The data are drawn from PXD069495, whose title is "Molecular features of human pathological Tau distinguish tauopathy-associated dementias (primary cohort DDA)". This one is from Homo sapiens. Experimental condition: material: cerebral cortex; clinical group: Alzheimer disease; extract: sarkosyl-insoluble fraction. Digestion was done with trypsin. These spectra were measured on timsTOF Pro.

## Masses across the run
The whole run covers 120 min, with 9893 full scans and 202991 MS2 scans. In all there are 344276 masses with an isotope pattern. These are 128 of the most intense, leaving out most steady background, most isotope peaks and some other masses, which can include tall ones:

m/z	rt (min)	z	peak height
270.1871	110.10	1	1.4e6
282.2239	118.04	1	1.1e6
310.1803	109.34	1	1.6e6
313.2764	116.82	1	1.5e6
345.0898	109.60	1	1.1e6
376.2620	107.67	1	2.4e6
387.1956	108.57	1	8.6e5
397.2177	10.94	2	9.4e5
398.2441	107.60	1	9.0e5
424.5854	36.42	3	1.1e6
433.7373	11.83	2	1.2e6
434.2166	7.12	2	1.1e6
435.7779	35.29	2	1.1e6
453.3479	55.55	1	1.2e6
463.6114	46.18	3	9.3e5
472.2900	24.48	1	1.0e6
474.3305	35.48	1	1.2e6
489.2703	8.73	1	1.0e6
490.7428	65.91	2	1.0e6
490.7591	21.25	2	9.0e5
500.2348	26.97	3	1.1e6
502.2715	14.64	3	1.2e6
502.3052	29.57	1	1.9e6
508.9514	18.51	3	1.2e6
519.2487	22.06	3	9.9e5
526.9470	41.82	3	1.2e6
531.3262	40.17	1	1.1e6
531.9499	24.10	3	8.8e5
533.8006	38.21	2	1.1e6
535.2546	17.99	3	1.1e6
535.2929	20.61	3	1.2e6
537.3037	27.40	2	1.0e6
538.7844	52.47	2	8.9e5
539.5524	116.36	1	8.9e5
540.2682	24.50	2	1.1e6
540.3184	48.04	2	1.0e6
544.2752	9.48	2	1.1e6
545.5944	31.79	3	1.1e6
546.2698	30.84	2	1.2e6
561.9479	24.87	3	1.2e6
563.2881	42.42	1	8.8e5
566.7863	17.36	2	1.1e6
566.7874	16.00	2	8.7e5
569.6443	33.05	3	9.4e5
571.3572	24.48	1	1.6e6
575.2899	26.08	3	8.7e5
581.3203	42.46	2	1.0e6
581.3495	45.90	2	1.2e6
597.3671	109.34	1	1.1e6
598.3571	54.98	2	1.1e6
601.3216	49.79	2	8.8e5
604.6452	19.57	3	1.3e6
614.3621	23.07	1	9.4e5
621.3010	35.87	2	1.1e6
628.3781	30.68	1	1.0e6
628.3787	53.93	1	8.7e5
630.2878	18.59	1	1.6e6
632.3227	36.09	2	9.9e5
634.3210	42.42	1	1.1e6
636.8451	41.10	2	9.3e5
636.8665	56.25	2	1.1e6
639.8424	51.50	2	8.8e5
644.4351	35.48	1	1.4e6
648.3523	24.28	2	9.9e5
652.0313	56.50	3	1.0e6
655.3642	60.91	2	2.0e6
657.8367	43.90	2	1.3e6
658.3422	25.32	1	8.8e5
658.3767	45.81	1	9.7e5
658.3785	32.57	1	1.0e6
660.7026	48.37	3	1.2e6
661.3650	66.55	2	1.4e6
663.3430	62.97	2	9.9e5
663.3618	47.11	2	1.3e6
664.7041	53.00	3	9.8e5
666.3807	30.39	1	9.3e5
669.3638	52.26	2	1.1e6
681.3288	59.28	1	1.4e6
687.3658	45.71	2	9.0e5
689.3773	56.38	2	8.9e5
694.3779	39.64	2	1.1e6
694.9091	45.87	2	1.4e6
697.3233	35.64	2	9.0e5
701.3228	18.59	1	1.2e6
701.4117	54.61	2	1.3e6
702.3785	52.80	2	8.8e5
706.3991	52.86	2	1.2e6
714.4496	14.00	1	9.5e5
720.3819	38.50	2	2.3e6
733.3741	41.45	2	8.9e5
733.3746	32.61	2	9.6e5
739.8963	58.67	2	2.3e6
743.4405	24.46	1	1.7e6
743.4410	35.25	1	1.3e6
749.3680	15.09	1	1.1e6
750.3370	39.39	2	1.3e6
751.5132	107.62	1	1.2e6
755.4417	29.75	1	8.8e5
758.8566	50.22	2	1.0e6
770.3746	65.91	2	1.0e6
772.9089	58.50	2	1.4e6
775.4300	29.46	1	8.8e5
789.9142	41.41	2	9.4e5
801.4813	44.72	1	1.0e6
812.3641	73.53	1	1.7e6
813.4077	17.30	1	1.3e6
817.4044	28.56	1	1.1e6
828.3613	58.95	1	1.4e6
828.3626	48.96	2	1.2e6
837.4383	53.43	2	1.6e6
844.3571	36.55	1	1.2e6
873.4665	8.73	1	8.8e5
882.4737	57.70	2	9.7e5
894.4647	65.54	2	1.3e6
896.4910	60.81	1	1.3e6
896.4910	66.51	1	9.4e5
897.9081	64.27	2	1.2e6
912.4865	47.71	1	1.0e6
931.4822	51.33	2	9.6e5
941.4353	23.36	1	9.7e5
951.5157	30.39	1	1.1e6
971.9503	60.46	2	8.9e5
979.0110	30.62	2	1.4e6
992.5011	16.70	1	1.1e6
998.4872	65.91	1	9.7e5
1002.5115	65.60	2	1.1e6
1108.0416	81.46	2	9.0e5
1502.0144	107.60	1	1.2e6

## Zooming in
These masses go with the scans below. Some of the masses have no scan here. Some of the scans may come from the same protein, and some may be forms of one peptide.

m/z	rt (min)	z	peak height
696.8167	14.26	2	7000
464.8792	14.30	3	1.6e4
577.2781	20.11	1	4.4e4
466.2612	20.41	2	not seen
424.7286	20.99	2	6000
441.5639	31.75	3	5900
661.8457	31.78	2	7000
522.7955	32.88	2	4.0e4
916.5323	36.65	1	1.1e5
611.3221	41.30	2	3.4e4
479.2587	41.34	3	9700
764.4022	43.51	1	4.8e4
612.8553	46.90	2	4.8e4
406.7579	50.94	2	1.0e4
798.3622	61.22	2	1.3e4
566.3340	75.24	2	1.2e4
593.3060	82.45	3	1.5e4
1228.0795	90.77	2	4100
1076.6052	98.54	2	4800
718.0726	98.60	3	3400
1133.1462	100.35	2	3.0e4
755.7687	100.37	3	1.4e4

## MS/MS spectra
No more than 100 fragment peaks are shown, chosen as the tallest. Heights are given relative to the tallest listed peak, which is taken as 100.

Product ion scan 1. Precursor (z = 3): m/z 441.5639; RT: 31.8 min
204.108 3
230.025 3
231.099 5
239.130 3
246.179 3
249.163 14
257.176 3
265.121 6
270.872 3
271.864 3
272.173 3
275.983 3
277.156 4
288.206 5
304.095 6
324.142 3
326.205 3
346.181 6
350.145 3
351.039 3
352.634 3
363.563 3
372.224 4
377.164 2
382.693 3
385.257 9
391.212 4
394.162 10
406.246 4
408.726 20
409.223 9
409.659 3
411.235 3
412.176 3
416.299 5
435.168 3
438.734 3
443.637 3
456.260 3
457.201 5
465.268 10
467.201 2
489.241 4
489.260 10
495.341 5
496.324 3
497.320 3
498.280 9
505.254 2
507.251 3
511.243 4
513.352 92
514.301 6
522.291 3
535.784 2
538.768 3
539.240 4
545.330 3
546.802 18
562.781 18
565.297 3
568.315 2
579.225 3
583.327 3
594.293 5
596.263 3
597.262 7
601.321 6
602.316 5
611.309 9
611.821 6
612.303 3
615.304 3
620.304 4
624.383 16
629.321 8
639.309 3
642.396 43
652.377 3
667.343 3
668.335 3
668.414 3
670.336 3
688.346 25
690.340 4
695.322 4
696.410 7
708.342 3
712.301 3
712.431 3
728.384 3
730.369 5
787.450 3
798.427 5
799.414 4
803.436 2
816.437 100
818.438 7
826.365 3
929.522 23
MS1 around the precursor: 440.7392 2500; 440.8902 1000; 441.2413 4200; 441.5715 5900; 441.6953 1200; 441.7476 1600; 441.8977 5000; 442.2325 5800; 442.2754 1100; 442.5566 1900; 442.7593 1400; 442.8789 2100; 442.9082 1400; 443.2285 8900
Peptide call: TEYLC(pam)EPLRK
Assignment confidence: high, 99%
Source protein: AP-2 complex subunit beta (AP2B1, P63010) (or a close relative)
Peak labels: y3 at 416.299 | y4 at 513.352 | y4²⁺ at 257.176 | y5 at 642.396 | y6 at 816.437 | y6²⁺ at 408.726 | y7 at 929.522 | y7²⁺ at 465.268 | y8²⁺ at 546.802 | y9²⁺ at 611.309 | b2 at 231.099 | b3 at 394.162 | b4 at 507.251 | y4-H2O at 495.341 | y4-NH3 at 496.324 | y5-H2O at 624.383 | y6-H2O at 798.427 | y6-NH3 at 799.414 | y7-H2O²⁺ at 456.260 | y9-H2O²⁺ at 602.316 | b4-H2O at 489.241 | int. YL-CO at 249.163 | int. YL at 277.156 | int. C(pam)E at 304.095

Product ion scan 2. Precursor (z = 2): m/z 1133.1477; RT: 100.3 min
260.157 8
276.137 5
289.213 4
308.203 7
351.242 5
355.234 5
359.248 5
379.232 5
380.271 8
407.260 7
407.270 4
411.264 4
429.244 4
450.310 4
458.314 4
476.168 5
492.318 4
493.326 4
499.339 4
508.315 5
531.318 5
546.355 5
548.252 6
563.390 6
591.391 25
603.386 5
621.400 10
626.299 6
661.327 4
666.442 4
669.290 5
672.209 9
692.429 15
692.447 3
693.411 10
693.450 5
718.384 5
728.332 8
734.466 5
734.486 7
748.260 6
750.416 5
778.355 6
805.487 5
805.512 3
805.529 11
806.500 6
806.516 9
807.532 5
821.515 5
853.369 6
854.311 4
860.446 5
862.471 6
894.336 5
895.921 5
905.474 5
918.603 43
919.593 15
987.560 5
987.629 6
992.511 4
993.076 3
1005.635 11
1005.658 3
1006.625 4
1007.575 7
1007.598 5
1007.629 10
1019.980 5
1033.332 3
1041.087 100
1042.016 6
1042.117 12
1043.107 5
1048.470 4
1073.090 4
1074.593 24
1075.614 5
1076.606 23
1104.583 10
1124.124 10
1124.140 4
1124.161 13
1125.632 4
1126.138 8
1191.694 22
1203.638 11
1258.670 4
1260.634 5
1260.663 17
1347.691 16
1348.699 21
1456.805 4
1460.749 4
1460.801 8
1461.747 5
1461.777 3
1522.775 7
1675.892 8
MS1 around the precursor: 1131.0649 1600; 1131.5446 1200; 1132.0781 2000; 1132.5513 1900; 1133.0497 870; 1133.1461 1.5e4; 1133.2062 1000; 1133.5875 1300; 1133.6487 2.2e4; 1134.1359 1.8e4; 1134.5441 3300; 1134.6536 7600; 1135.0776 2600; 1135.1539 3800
Peptide call: LAPPLVTLLSGEPEVQYVALR
Assignment confidence: high, 99%
Source protein: AP-2 complex subunit beta (AP2B1, P63010)
Peak labels: y4 at 458.314 | y9 at 1074.593 | y10 at 1203.638 | y11 at 1260.663 | y12 at 1347.691 | y19²⁺ at 1041.087 | y20²⁺ at 1076.606 | b4 at 379.232 | b5 at 492.318 | b6 at 591.391 | b7 at 692.429 | b8 at 805.512 | b9 at 918.603 | b10 at 1005.635 | b12 at 1191.694 | b10-H2O at 987.629 | a6 at 563.390 | precursor-H2O²⁺ at 1124.140 | int. PLVT at 411.264 | int. PPLVT at 508.315 | int. PPLVTL at 621.400 | y12+i at 1348.699

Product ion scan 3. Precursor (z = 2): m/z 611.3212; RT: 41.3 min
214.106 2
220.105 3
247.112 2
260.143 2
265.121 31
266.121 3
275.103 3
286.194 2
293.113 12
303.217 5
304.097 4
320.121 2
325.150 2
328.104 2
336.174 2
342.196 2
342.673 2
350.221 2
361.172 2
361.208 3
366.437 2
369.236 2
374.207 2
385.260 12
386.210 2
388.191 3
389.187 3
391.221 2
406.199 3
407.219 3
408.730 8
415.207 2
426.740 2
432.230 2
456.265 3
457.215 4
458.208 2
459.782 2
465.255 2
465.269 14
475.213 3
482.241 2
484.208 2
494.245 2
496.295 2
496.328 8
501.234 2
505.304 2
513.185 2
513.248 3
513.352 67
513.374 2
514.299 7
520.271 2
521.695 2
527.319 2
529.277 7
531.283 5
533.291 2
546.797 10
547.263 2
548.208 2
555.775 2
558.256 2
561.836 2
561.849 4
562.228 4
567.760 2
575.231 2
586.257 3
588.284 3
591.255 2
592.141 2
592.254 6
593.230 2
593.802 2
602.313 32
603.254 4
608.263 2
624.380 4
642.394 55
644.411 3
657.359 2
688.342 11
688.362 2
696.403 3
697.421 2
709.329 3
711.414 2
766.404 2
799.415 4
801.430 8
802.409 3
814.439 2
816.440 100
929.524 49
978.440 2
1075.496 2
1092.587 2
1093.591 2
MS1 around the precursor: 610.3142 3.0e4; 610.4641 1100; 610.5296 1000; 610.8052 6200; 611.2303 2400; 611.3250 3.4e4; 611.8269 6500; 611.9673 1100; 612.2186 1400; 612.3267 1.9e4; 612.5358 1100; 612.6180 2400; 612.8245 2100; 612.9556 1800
Relative to scan 1, the neutral mass is about 101.04 Da lighter. The peaks in common include scan 1's y4, y5, y6, y7, y7²⁺ and y8²⁺. Moved by the same mass: that scan's b3 to 293.113 (b2 here), b4 to 406.199 (b3 here).
Peptide call: EYLC(pam)EPLRK
Assignment confidence: high, 99%
Source protein: AP-2 complex subunit beta (AP2B1, P63010) (or a close relative)
Peak labels: y2 at 303.217 | y4 at 513.352 | y5 at 642.394 | y6 at 816.440 | y7 at 929.524 | y7²⁺ at 465.269 | y8 at 1092.587 | y8²⁺ at 546.797 | b2 at 293.113 | b3 at 406.199 | y4-NH3 at 496.328 | y5-H2O at 624.380 | y6-NH3 at 799.415 | y7-H2O²⁺ at 456.265 | b2-H2O at 275.103 | b3-H2O at 388.191 | b4-H2O at 562.228 | a2 at 265.121 | precursor-H2O²⁺ at 602.313 | int. C(pam)E at 304.097 | y8+i at 1093.591

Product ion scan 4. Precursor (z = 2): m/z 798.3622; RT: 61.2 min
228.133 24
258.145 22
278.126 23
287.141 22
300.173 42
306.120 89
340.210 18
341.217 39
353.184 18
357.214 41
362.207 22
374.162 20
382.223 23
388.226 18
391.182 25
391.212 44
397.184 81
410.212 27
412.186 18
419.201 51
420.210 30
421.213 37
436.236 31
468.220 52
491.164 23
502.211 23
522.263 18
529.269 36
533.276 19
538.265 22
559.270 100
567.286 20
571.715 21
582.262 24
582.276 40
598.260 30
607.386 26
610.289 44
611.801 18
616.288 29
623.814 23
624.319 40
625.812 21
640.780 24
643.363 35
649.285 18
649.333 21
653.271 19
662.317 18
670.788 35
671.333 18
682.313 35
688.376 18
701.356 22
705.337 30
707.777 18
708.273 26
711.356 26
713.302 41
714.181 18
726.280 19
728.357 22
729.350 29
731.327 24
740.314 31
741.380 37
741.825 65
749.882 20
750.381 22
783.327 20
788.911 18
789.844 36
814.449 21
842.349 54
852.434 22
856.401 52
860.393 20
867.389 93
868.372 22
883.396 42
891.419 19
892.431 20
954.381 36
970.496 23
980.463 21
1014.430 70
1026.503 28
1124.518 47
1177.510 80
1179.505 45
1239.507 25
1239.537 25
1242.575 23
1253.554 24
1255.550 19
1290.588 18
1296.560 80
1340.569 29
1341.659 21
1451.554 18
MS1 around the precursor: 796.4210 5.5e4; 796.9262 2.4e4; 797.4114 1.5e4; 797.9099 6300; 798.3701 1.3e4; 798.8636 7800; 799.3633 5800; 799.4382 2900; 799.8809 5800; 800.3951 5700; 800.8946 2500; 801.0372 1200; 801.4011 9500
Peptide call: Q(-nh3)GHIYMEMNFTNK
Assignment confidence: low, 45%
Source protein: AP-2 complex subunit beta (AP2B1, P63010), if the peptide is right
Peak labels: y3 at 362.207 | y7 at 883.396 | y8 at 1014.430 | y9 at 1177.510 | y10 at 1290.588 | b3 at 306.120 | b4 at 419.201 | b5 at 582.262 | b6 at 713.302 | b7 at 842.349 | a3 at 278.126 | precursor-NH3²⁺ at 789.844

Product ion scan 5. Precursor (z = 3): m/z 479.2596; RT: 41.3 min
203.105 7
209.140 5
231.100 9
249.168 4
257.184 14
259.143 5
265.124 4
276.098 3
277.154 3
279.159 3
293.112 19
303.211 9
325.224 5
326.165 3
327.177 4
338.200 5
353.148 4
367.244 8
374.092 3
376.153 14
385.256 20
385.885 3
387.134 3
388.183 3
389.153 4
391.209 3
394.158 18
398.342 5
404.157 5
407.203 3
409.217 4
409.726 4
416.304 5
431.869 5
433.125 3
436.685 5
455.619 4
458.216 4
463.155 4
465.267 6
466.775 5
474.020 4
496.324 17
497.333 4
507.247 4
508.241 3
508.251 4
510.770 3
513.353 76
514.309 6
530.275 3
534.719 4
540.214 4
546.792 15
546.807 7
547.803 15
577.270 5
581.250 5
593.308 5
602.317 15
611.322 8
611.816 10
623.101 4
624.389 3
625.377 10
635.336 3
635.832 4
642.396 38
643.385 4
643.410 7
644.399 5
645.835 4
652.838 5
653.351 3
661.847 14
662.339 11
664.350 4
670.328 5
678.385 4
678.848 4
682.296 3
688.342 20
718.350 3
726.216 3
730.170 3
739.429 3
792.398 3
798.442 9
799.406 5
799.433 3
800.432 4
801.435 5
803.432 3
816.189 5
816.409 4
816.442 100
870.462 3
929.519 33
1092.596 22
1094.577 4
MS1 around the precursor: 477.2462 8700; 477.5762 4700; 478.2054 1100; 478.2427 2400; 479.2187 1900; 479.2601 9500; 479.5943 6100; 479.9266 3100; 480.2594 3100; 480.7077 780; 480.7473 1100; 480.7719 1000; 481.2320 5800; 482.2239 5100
Against scan 1, this peptide measures about 113.09 Da heavier. Shared peaks include scan 1's y3, y4, y5, y6, y7, y7²⁺, y8²⁺ and y9²⁺. Moved by the same mass: that scan's b3 to 507.247 (b4 here).
Peptide call: ITEYLC(pam)EPLRK
Assignment confidence: high, 99%
Source protein: AP-2 complex subunit beta (AP2B1, P63010) (or a close relative)
Peak labels: y2 at 303.211 | y3 at 416.304 | y4 at 513.353 | y5 at 642.396 | y6 at 816.442 | y7 at 929.519 | y7²⁺ at 465.267 | y8 at 1092.596 | y8²⁺ at 546.792 | y9²⁺ at 611.322 | y10²⁺ at 661.847 | b4 at 507.247 | y4-NH3 at 496.324 | y5-H2O at 624.389 | y5-NH3 at 625.377 | y6-H2O at 798.442 | y6-NH3 at 799.406 | y10-H2O²⁺ at 652.838 | b5-H2O at 602.317 | int. TE-CO at 203.105 | int. TE at 231.100 | int. YL at 277.154 | int. EY at 293.112 | int. PLR at 367.244

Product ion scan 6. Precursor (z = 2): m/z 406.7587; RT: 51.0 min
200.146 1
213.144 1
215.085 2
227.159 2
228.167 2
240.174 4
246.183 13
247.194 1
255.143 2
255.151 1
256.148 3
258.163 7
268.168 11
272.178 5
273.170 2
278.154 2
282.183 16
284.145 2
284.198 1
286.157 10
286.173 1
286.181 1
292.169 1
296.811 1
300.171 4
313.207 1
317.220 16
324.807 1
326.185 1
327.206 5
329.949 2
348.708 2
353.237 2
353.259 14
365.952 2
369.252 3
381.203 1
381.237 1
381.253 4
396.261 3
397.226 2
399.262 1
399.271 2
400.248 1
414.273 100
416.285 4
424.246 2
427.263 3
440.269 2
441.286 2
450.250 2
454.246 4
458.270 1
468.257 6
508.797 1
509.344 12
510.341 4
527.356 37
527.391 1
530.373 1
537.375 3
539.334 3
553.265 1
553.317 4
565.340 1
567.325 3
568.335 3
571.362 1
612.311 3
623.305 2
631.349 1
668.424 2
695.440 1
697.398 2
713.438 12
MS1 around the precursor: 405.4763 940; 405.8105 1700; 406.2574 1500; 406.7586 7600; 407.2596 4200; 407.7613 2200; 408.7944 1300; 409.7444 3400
Peptide call: VWLPAVK
Assignment confidence: high, 99%
Source protein: AP-2 complex subunit beta (AP2B1, P63010)
Peak labels: y2 at 246.183 | y3 at 317.220 | y4 at 414.273 | y5 at 527.356 | y6 at 713.438 | b2 at 286.157 | y4-H2O at 396.261 | y6-NH3²⁺ at 348.708 | a2 at 258.163 | int. PAV at 268.168 | int. WL-CO at 272.178 | int. LPA at 282.183 | int. WL at 300.171 | int. LPAV at 381.253 | int. WLP at 397.226

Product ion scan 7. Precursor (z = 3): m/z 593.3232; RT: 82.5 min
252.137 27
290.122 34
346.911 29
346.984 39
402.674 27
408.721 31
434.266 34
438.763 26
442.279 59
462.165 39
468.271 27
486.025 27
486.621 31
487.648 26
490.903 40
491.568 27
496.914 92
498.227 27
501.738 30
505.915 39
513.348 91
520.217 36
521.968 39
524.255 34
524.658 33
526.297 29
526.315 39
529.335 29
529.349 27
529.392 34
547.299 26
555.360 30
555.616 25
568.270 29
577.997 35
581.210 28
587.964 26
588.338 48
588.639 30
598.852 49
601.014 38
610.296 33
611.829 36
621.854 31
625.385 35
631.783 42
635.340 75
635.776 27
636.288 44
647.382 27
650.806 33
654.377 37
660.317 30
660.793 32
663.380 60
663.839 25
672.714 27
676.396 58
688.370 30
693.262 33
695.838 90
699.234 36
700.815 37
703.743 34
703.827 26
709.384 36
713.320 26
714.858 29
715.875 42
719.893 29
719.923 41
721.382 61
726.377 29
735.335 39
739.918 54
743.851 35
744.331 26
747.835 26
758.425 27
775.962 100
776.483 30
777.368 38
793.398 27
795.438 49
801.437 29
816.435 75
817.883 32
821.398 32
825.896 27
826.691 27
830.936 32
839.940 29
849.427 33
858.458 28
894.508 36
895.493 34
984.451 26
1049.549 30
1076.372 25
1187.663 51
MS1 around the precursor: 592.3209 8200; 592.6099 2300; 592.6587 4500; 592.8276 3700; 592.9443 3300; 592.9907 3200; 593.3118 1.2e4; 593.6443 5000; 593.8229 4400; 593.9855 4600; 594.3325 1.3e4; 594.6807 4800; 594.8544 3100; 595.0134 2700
Relative to scan 5, this peptide measures about 342.19 Da heavier. Shared peaks include scan 5's y4 and y6. Moved by the same mass: that scan's b4 to 849.427 (b7 here).
Peptide call: VDKITEYLC(pam)EPLRK
Assignment confidence: fairly high, 85%
Source protein: AP-2 complex subunit beta (AP2B1, P63010) (or a close relative)
Peak labels: y4 at 513.348 | y6 at 816.435 | y6²⁺ at 408.721 | y13²⁺ at 839.940 | b7 at 849.427 | y13-H2O²⁺ at 830.936

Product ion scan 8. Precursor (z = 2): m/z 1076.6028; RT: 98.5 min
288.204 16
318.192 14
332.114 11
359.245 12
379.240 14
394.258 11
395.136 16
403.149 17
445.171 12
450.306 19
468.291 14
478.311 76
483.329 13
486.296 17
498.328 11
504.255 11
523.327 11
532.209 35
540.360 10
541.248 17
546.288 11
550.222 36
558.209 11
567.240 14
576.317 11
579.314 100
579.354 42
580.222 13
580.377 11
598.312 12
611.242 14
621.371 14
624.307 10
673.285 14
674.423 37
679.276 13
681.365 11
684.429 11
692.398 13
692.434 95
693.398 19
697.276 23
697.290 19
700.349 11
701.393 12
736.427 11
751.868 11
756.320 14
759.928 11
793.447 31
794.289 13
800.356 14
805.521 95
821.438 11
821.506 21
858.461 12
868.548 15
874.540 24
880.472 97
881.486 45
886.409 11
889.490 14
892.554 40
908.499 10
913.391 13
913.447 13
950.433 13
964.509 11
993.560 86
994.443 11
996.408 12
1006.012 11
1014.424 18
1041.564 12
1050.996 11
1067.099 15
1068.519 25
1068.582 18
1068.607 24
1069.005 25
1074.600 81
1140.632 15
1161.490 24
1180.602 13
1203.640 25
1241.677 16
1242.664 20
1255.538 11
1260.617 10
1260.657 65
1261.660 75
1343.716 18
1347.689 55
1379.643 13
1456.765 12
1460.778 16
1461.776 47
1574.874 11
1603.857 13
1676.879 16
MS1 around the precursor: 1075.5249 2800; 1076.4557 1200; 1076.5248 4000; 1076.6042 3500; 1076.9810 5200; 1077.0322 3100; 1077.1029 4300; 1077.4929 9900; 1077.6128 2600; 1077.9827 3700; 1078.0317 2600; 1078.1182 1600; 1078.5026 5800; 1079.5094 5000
Compared with scan 2, the neutral mass is about 113.09 Da lighter. Recurring here: that scan's y9, y10, y11 and y12. Shifted by that mass: that scan's b6 to 478.311 (b5 here), b8 to 692.434 (b7 here), b9 to 805.521 (b8 here), b10 to 892.554 (b9 here).
Peptide call: APPLVTLLSGEPEVQYVALR
Assignment confidence: high, 99%
Source protein: AP-2 complex subunit beta (AP2B1, P63010)
Peak labels: y2 at 288.204 | y3 at 359.245 | y5 at 621.371 | y9 at 1074.600 | y10 at 1203.640 | y11 at 1260.657 | y12 at 1347.689 | y13 at 1460.778 | b4 at 379.240 | b5 at 478.311 | b6 at 579.354 | b7 at 692.434 | b8 at 805.521 | b9 at 892.554 | y11-H2O at 1242.664 | b7-H2O at 674.423 | b9-H2O at 874.540 | b16-H2O at 1676.879 | a5 at 450.306 | y11+i at 1261.660

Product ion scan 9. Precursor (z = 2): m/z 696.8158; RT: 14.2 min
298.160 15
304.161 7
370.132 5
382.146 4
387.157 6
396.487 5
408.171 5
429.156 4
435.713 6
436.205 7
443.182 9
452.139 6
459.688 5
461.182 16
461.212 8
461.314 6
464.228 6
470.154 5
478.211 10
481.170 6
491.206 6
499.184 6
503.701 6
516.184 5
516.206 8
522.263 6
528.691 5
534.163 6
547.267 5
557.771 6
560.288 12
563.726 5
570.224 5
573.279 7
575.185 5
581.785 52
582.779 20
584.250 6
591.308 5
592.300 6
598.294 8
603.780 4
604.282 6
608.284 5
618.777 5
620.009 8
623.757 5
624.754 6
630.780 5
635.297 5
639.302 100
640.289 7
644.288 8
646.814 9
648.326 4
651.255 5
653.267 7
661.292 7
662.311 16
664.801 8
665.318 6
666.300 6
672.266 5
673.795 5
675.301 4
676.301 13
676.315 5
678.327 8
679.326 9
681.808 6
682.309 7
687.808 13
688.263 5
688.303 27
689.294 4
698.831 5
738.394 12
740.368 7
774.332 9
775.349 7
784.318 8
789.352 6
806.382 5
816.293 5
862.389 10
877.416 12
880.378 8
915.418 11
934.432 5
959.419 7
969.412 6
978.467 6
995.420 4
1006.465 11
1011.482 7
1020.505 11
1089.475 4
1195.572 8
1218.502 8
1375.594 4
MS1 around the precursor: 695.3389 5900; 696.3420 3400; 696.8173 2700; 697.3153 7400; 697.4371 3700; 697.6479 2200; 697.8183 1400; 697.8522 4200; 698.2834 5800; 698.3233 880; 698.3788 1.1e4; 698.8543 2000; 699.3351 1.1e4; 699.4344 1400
Peptide call: DDREAQSIC(pam)ER
Assignment confidence: high, 99%
Source protein: AP-2 complex subunit beta (AP2B1, P63010) (or a close relative)
Peak labels: y2 at 304.161 | y3 at 478.211 | y5 at 678.327 | y6 at 806.382 | y7 at 877.416 | y8 at 1006.465 | y9²⁺ at 581.785 | y10²⁺ at 639.302 | b3 at 387.157 | b4 at 516.206 | b8 at 915.418 | b9 at 1089.475 | b10 at 1218.502 | y3-NH3 at 461.182 | y4-H2O at 573.279 | y5-NH3 at 661.292 | y6-NH3 at 789.352 | y10-NH3²⁺ at 630.780 | b3-NH3 at 370.132 | b4-NH3 at 499.184 | b5-NH3 at 570.224 | b7-H2O at 784.318 | precursor-H2O²⁺ at 687.808 | precursor-NH3²⁺ at 688.303

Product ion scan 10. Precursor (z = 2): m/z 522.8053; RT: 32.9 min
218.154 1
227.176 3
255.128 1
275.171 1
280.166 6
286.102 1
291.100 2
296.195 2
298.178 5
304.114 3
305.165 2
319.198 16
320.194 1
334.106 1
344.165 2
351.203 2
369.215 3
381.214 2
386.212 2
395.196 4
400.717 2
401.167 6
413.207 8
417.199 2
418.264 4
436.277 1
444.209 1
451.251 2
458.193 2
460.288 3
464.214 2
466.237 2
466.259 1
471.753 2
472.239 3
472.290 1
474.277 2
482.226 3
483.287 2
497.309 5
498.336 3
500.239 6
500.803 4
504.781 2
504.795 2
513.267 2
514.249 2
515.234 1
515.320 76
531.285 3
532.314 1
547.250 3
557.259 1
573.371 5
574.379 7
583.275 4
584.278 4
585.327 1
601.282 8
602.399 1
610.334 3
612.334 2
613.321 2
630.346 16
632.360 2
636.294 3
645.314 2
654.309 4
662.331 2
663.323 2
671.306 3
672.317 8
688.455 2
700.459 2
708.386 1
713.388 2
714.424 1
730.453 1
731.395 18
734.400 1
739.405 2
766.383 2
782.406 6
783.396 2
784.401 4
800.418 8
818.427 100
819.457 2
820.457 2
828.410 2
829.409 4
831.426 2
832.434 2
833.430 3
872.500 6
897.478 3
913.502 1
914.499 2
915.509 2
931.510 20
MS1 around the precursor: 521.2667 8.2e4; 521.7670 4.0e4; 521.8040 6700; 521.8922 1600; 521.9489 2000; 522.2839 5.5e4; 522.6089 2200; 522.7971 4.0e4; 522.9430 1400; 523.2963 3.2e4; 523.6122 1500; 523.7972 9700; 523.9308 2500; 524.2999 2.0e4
Peptide call: LLSTDPVTAK
Assignment confidence: high, 99%
Source protein: AP-2 complex subunit beta (AP2B1, P63010)
Peak labels: y3 at 319.198 | y4 at 418.264 | y5 at 515.320 | y6 at 630.346 | y7 at 731.395 | y8 at 818.427 | y9 at 931.510 | y9²⁺ at 466.259 | b2 at 227.176 | y5-H2O at 497.309 | y6-H2O at 612.334 | y6-NH3 at 613.321 | y7-H2O at 713.388 | y8-H2O at 800.418 | y9-H2O at 913.502 | b3-H2O at 296.195 | int. PVT-H2O at 280.166 | int. STD-H2O at 286.102 | int. PVT at 298.178 | int. STD at 304.114 | int. PVTA at 369.215 | int. STDP at 401.167 | int. TDPV at 413.207 | int. LSTD at 417.199 | y9-H2O+i at 914.499

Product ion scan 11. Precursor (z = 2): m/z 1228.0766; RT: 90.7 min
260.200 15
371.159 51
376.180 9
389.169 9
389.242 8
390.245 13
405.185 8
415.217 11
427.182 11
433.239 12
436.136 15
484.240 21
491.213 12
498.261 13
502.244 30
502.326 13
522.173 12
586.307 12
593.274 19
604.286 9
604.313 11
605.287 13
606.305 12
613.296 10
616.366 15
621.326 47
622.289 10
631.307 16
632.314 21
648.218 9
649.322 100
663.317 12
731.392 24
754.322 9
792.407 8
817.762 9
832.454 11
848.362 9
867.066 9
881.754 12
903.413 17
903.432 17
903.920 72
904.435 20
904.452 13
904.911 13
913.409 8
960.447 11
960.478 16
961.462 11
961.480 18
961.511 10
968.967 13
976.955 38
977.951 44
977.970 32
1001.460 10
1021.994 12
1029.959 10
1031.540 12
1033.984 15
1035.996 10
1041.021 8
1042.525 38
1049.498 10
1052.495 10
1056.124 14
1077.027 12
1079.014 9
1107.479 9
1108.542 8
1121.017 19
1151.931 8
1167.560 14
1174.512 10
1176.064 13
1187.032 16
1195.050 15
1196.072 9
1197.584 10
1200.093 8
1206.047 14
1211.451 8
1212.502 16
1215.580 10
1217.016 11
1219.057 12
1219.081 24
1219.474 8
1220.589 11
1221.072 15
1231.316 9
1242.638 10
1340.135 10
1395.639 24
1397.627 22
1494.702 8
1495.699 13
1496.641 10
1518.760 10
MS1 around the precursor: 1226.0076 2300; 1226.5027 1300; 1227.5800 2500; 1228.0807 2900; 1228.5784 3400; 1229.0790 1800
Peptide call: DVSSLFPDVVNC(pam)M(ox)QTDNLELK via the M+1 peak
Assignment confidence: low, 40%
Lower-ranked matches: DVSSLFPDVVNC(pam)M(ox)Q(deam)TDNLELK (low, 40%); DVSSLFPDVVN(deam)C(pam)M(ox)QTDNLELK (very low, 5%)
Source protein: AP-2 complex subunit beta (AP2B1, P63010)
Peak labels (top candidate): y2 at 260.200 | y3 at 389.242 | y4 at 502.326 | y5 at 616.366 | y6 at 731.392 | y7 at 832.454 | y11 at 1395.639 | y12 at 1494.702 | y15²⁺ at 903.432 | y16²⁺ at 976.955 | y18²⁺ at 1077.027 | b4 at 389.169 | b5 at 502.244 | b6 at 649.322 | b9 at 960.478 | b4-H2O at 371.159 | b5-H2O at 484.240 | b6-H2O at 631.307 | a6 at 621.326 | precursor-NH3²⁺ at 1219.057 | int. NC(pam)M(ox) at 436.136 | b6-H2O+i at 632.314 | b9+i at 961.480 | y12+i at 1495.699

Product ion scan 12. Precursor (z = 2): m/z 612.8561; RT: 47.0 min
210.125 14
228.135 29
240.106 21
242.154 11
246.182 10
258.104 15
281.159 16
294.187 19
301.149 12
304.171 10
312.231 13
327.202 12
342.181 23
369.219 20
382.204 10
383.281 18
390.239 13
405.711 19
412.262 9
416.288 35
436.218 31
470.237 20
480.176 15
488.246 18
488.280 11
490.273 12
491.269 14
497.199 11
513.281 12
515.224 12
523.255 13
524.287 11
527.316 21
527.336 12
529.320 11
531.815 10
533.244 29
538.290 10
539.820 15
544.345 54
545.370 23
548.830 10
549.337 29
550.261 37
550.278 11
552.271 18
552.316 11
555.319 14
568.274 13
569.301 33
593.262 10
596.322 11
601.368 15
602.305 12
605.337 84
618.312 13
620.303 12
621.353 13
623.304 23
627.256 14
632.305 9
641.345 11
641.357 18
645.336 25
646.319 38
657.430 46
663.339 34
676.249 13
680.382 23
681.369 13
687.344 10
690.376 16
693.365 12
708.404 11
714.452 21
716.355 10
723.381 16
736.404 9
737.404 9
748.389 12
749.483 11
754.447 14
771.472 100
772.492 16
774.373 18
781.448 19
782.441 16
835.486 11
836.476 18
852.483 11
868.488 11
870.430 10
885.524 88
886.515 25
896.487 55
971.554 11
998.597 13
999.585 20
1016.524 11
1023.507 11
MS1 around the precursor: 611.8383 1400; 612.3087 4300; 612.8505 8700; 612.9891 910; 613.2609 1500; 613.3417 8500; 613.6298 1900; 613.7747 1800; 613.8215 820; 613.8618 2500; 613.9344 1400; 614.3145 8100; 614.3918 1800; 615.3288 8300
Peptide call: EPLNNLQVAVK
Assignment confidence: high, 99%
Source protein: AP-2 complex subunit beta (AP2B1, P63010) (or a close relative)
Peak labels: y2 at 246.182 | y4 at 416.288 | y5 at 544.345 | y6 at 657.430 | y7 at 771.472 | y8 at 885.524 | y9 at 998.597 | b5 at 568.274 | y5-NH3 at 527.316 | y7-NH3 at 754.447 | y8-NH3 at 868.488 | y10-NH3²⁺ at 539.820 | b4-H2O at 436.218 | b5-H2O at 550.261 | b6-H2O at 663.339 | int. NNLQ at 470.237 | int. PLNNL at 552.316

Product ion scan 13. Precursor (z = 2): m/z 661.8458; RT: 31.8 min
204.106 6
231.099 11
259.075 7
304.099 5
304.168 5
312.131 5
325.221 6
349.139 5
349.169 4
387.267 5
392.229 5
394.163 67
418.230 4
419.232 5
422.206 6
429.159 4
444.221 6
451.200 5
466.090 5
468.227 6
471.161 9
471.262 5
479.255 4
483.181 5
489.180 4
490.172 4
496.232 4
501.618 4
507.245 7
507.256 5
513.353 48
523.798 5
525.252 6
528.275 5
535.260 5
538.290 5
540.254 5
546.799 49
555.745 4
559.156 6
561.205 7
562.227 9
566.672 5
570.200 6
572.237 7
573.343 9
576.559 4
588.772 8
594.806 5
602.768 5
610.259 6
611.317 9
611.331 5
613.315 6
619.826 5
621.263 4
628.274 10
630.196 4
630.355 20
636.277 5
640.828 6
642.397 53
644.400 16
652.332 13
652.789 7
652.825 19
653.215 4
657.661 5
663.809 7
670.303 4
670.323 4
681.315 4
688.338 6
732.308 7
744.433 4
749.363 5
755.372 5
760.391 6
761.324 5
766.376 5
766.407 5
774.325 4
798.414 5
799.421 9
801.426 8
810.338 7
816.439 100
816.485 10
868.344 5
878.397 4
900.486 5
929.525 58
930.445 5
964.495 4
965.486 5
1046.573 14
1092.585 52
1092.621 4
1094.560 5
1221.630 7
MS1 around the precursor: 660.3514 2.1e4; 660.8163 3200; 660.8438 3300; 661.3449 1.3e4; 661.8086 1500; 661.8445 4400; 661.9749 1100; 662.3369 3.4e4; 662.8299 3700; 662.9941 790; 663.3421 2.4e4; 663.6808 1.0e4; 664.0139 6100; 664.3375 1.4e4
Same neutral mass as scan 1, in a different charge state and at about the same time. The peaks in common include that scan's b3, b4, y4, y5, y6, y7, y8²⁺ and y9²⁺.
Peptide call: TEYLC(pam)EPLRK
Assignment confidence: high, 99%
Source protein: AP-2 complex subunit beta (AP2B1, P63010) (or a close relative)
Peak labels: y4 at 513.353 | y5 at 642.397 | y6 at 816.439 | y7 at 929.525 | y8 at 1092.585 | y8²⁺ at 546.799 | y9 at 1221.630 | y9²⁺ at 611.317 | b2 at 231.099 | b3 at 394.163 | b4 at 507.245 | b6 at 810.338 | y6-NH3 at 799.421 | y8-NH3²⁺ at 538.290 | a4 at 479.255 | int. C(pam)E at 304.099 | int. YLC(pam) at 451.200

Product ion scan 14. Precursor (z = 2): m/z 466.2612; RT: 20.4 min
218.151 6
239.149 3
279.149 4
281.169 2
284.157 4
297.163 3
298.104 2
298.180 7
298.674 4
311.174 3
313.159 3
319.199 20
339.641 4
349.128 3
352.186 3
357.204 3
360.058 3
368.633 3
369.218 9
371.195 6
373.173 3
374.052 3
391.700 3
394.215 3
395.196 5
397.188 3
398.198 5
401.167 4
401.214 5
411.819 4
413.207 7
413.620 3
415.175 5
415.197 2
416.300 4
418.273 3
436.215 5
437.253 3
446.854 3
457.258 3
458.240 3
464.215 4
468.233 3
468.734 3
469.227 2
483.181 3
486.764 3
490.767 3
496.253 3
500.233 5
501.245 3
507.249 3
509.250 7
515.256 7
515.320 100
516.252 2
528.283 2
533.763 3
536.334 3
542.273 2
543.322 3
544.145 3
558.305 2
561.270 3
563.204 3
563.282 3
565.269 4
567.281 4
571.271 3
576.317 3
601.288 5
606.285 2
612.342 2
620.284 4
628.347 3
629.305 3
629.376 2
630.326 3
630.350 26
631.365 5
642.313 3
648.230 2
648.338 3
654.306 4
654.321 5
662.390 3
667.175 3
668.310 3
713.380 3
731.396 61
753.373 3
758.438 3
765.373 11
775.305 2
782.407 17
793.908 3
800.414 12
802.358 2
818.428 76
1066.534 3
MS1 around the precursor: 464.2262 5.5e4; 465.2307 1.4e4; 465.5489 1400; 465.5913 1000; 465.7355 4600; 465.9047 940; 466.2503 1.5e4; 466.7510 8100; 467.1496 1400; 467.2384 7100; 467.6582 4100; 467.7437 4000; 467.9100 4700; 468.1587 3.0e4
Compared with scan 10, the neutral mass is about 113.09 Da lighter. Shared peaks include that scan's y3, y5, y6, y7 and y8.
Peptide call: LSTDPVTAK
Assignment confidence: high, 99%
Source protein: AP-2 complex subunit beta (AP2B1, P63010)
Peak labels: y2 at 218.151 | y3 at 319.199 | y5 at 515.320 | y6 at 630.350 | y7 at 731.396 | y8 at 818.428 | y6-H2O at 612.342 | y7-H2O at 713.380 | y8-H2O at 800.414 | precursor-H2O²⁺ at 457.258 | int. STDP at 401.167 | int. TDPV at 413.207

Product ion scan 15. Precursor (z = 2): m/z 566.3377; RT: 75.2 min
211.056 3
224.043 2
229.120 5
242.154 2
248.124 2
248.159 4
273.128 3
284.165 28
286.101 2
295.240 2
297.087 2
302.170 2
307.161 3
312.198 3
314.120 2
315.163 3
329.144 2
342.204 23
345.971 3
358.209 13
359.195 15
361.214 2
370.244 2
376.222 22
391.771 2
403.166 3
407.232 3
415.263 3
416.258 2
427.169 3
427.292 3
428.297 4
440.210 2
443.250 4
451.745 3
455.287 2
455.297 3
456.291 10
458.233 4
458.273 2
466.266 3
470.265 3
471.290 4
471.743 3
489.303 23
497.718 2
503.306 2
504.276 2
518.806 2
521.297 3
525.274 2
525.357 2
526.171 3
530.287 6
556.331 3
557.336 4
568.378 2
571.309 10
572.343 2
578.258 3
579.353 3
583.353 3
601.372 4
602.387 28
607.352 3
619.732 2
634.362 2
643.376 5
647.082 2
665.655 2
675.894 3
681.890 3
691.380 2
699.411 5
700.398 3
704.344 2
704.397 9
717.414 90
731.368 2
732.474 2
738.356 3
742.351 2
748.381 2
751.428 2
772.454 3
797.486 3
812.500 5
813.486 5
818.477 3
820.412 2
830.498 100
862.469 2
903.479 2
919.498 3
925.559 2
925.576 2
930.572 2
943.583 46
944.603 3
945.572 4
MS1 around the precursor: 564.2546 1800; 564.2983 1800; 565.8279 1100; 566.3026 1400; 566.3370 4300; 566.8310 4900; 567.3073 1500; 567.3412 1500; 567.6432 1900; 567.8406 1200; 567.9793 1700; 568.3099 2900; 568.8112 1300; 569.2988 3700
Peptide call: STLLDLIQTK
Assignment confidence: high, 99%
Source protein: AP-2 complex subunit beta (AP2B1, P63010) (or a close relative)
Peak labels: y2 at 248.159 | y3 at 376.222 | y4 at 489.303 | y5 at 602.387 | y6 at 717.414 | y7 at 830.498 | y8 at 943.583 | b3 at 302.170 | b4 at 415.263 | b5 at 530.287 | b6 at 643.376 | y3-H2O at 358.209 | y3-NH3 at 359.195 | y4-H2O at 471.290 | y6-H2O at 699.411 | y6-NH3 at 700.398 | y7-H2O at 812.500 | y7-NH3 at 813.486 | y7-NH3²⁺ at 407.232 | y8-H2O at 925.576 | b3-H2O at 284.165 | precursor-H2O²⁺ at 557.336 | int. LD at 229.120 | int. LLD at 342.204 | int. TLLD at 443.250 | int. LLDL at 455.287

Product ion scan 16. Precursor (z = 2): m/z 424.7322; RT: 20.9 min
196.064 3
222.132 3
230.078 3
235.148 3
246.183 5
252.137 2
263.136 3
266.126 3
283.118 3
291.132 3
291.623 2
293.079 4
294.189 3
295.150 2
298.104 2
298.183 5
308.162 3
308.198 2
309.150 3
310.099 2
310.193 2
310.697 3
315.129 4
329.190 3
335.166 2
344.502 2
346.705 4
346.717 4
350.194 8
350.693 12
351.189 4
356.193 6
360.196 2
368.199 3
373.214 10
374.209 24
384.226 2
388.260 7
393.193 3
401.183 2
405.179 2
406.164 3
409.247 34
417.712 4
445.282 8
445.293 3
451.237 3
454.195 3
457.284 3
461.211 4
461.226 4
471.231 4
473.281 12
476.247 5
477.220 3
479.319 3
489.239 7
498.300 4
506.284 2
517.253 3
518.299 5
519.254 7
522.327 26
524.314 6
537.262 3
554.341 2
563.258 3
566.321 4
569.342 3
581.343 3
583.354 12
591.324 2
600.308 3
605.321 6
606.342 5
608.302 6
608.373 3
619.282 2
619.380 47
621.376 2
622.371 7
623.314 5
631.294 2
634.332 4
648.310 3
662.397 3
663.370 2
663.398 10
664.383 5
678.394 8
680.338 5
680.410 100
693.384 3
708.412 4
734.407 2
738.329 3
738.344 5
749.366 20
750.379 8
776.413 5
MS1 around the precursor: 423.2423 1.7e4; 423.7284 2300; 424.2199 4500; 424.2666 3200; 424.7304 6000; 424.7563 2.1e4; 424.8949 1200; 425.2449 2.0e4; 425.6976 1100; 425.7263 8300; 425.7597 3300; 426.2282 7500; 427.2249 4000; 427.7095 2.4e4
Peptide call: NDPIYVK
Assignment confidence: fairly high, 95%
Source protein: AP-2 complex subunit beta (AP2B1, P63010) (or a close relative)
Peak labels: y2 at 246.183 | y3 at 409.247 | y4 at 522.327 | y5 at 619.380 | y5²⁺ at 310.193 | y6 at 734.407 | b2 at 230.078 | b3-NH3 at 310.099

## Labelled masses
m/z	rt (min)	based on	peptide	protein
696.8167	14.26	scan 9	DDREAQSIC(pam)ER	AP2B1 (or a close relative)
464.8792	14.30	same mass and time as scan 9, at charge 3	DDREAQSIC(pam)ER	AP2B1 (or a close relative)
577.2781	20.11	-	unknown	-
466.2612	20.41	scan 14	LSTDPVTAK	AP2B1
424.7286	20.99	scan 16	NDPIYVK	AP2B1 (or a close relative)
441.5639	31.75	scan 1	TEYLC(pam)EPLRK	AP2B1 (or a close relative)
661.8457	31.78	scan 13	TEYLC(pam)EPLRK	AP2B1 (or a close relative)
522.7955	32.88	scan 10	LLSTDPVTAK	AP2B1
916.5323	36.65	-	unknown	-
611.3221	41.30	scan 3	EYLC(pam)EPLRK	AP2B1 (or a close relative)
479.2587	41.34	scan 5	ITEYLC(pam)EPLRK	AP2B1 (or a close relative)
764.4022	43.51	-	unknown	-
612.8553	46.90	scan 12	EPLNNLQVAVK	AP2B1 (or a close relative)
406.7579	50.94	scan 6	VWLPAVK	AP2B1
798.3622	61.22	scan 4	Q(-nh3)GHIYMEMNFTNK (only a guess)	AP2B1, if the peptide is right
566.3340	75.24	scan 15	STLLDLIQTK	AP2B1 (or a close relative)
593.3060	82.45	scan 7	VDKITEYLC(pam)EPLRK	AP2B1 (or a close relative)
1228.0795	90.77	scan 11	DVSSLFPDVVNC(pam)M(ox)QTDNLELK via the M+1 peak (modification uncertain)	AP2B1
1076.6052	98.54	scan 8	APPLVTLLSGEPEVQYVALR	AP2B1
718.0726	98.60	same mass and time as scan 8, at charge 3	APPLVTLLSGEPEVQYVALR	AP2B1
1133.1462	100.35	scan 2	LAPPLVTLLSGEPEVQYVALR	AP2B1
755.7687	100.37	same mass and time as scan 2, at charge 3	LAPPLVTLLSGEPEVQYVALR	AP2B1

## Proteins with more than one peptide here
- Scans 1, 2, 3, 5, 6, 7, 8, 9, 10, 11, 12, 13, 14, 15 and 16: 14 peptides of AP-2 complex subunit beta (AP2B1, P63010). These scans cover residues 46-66, 115-128, 233-243, 284-304, 329-335, 393-402, 529-538, 713-719 and 798-808 of its 937 residues. 8 of the peptides could also come from a close relative. Scan 4 may belong here too.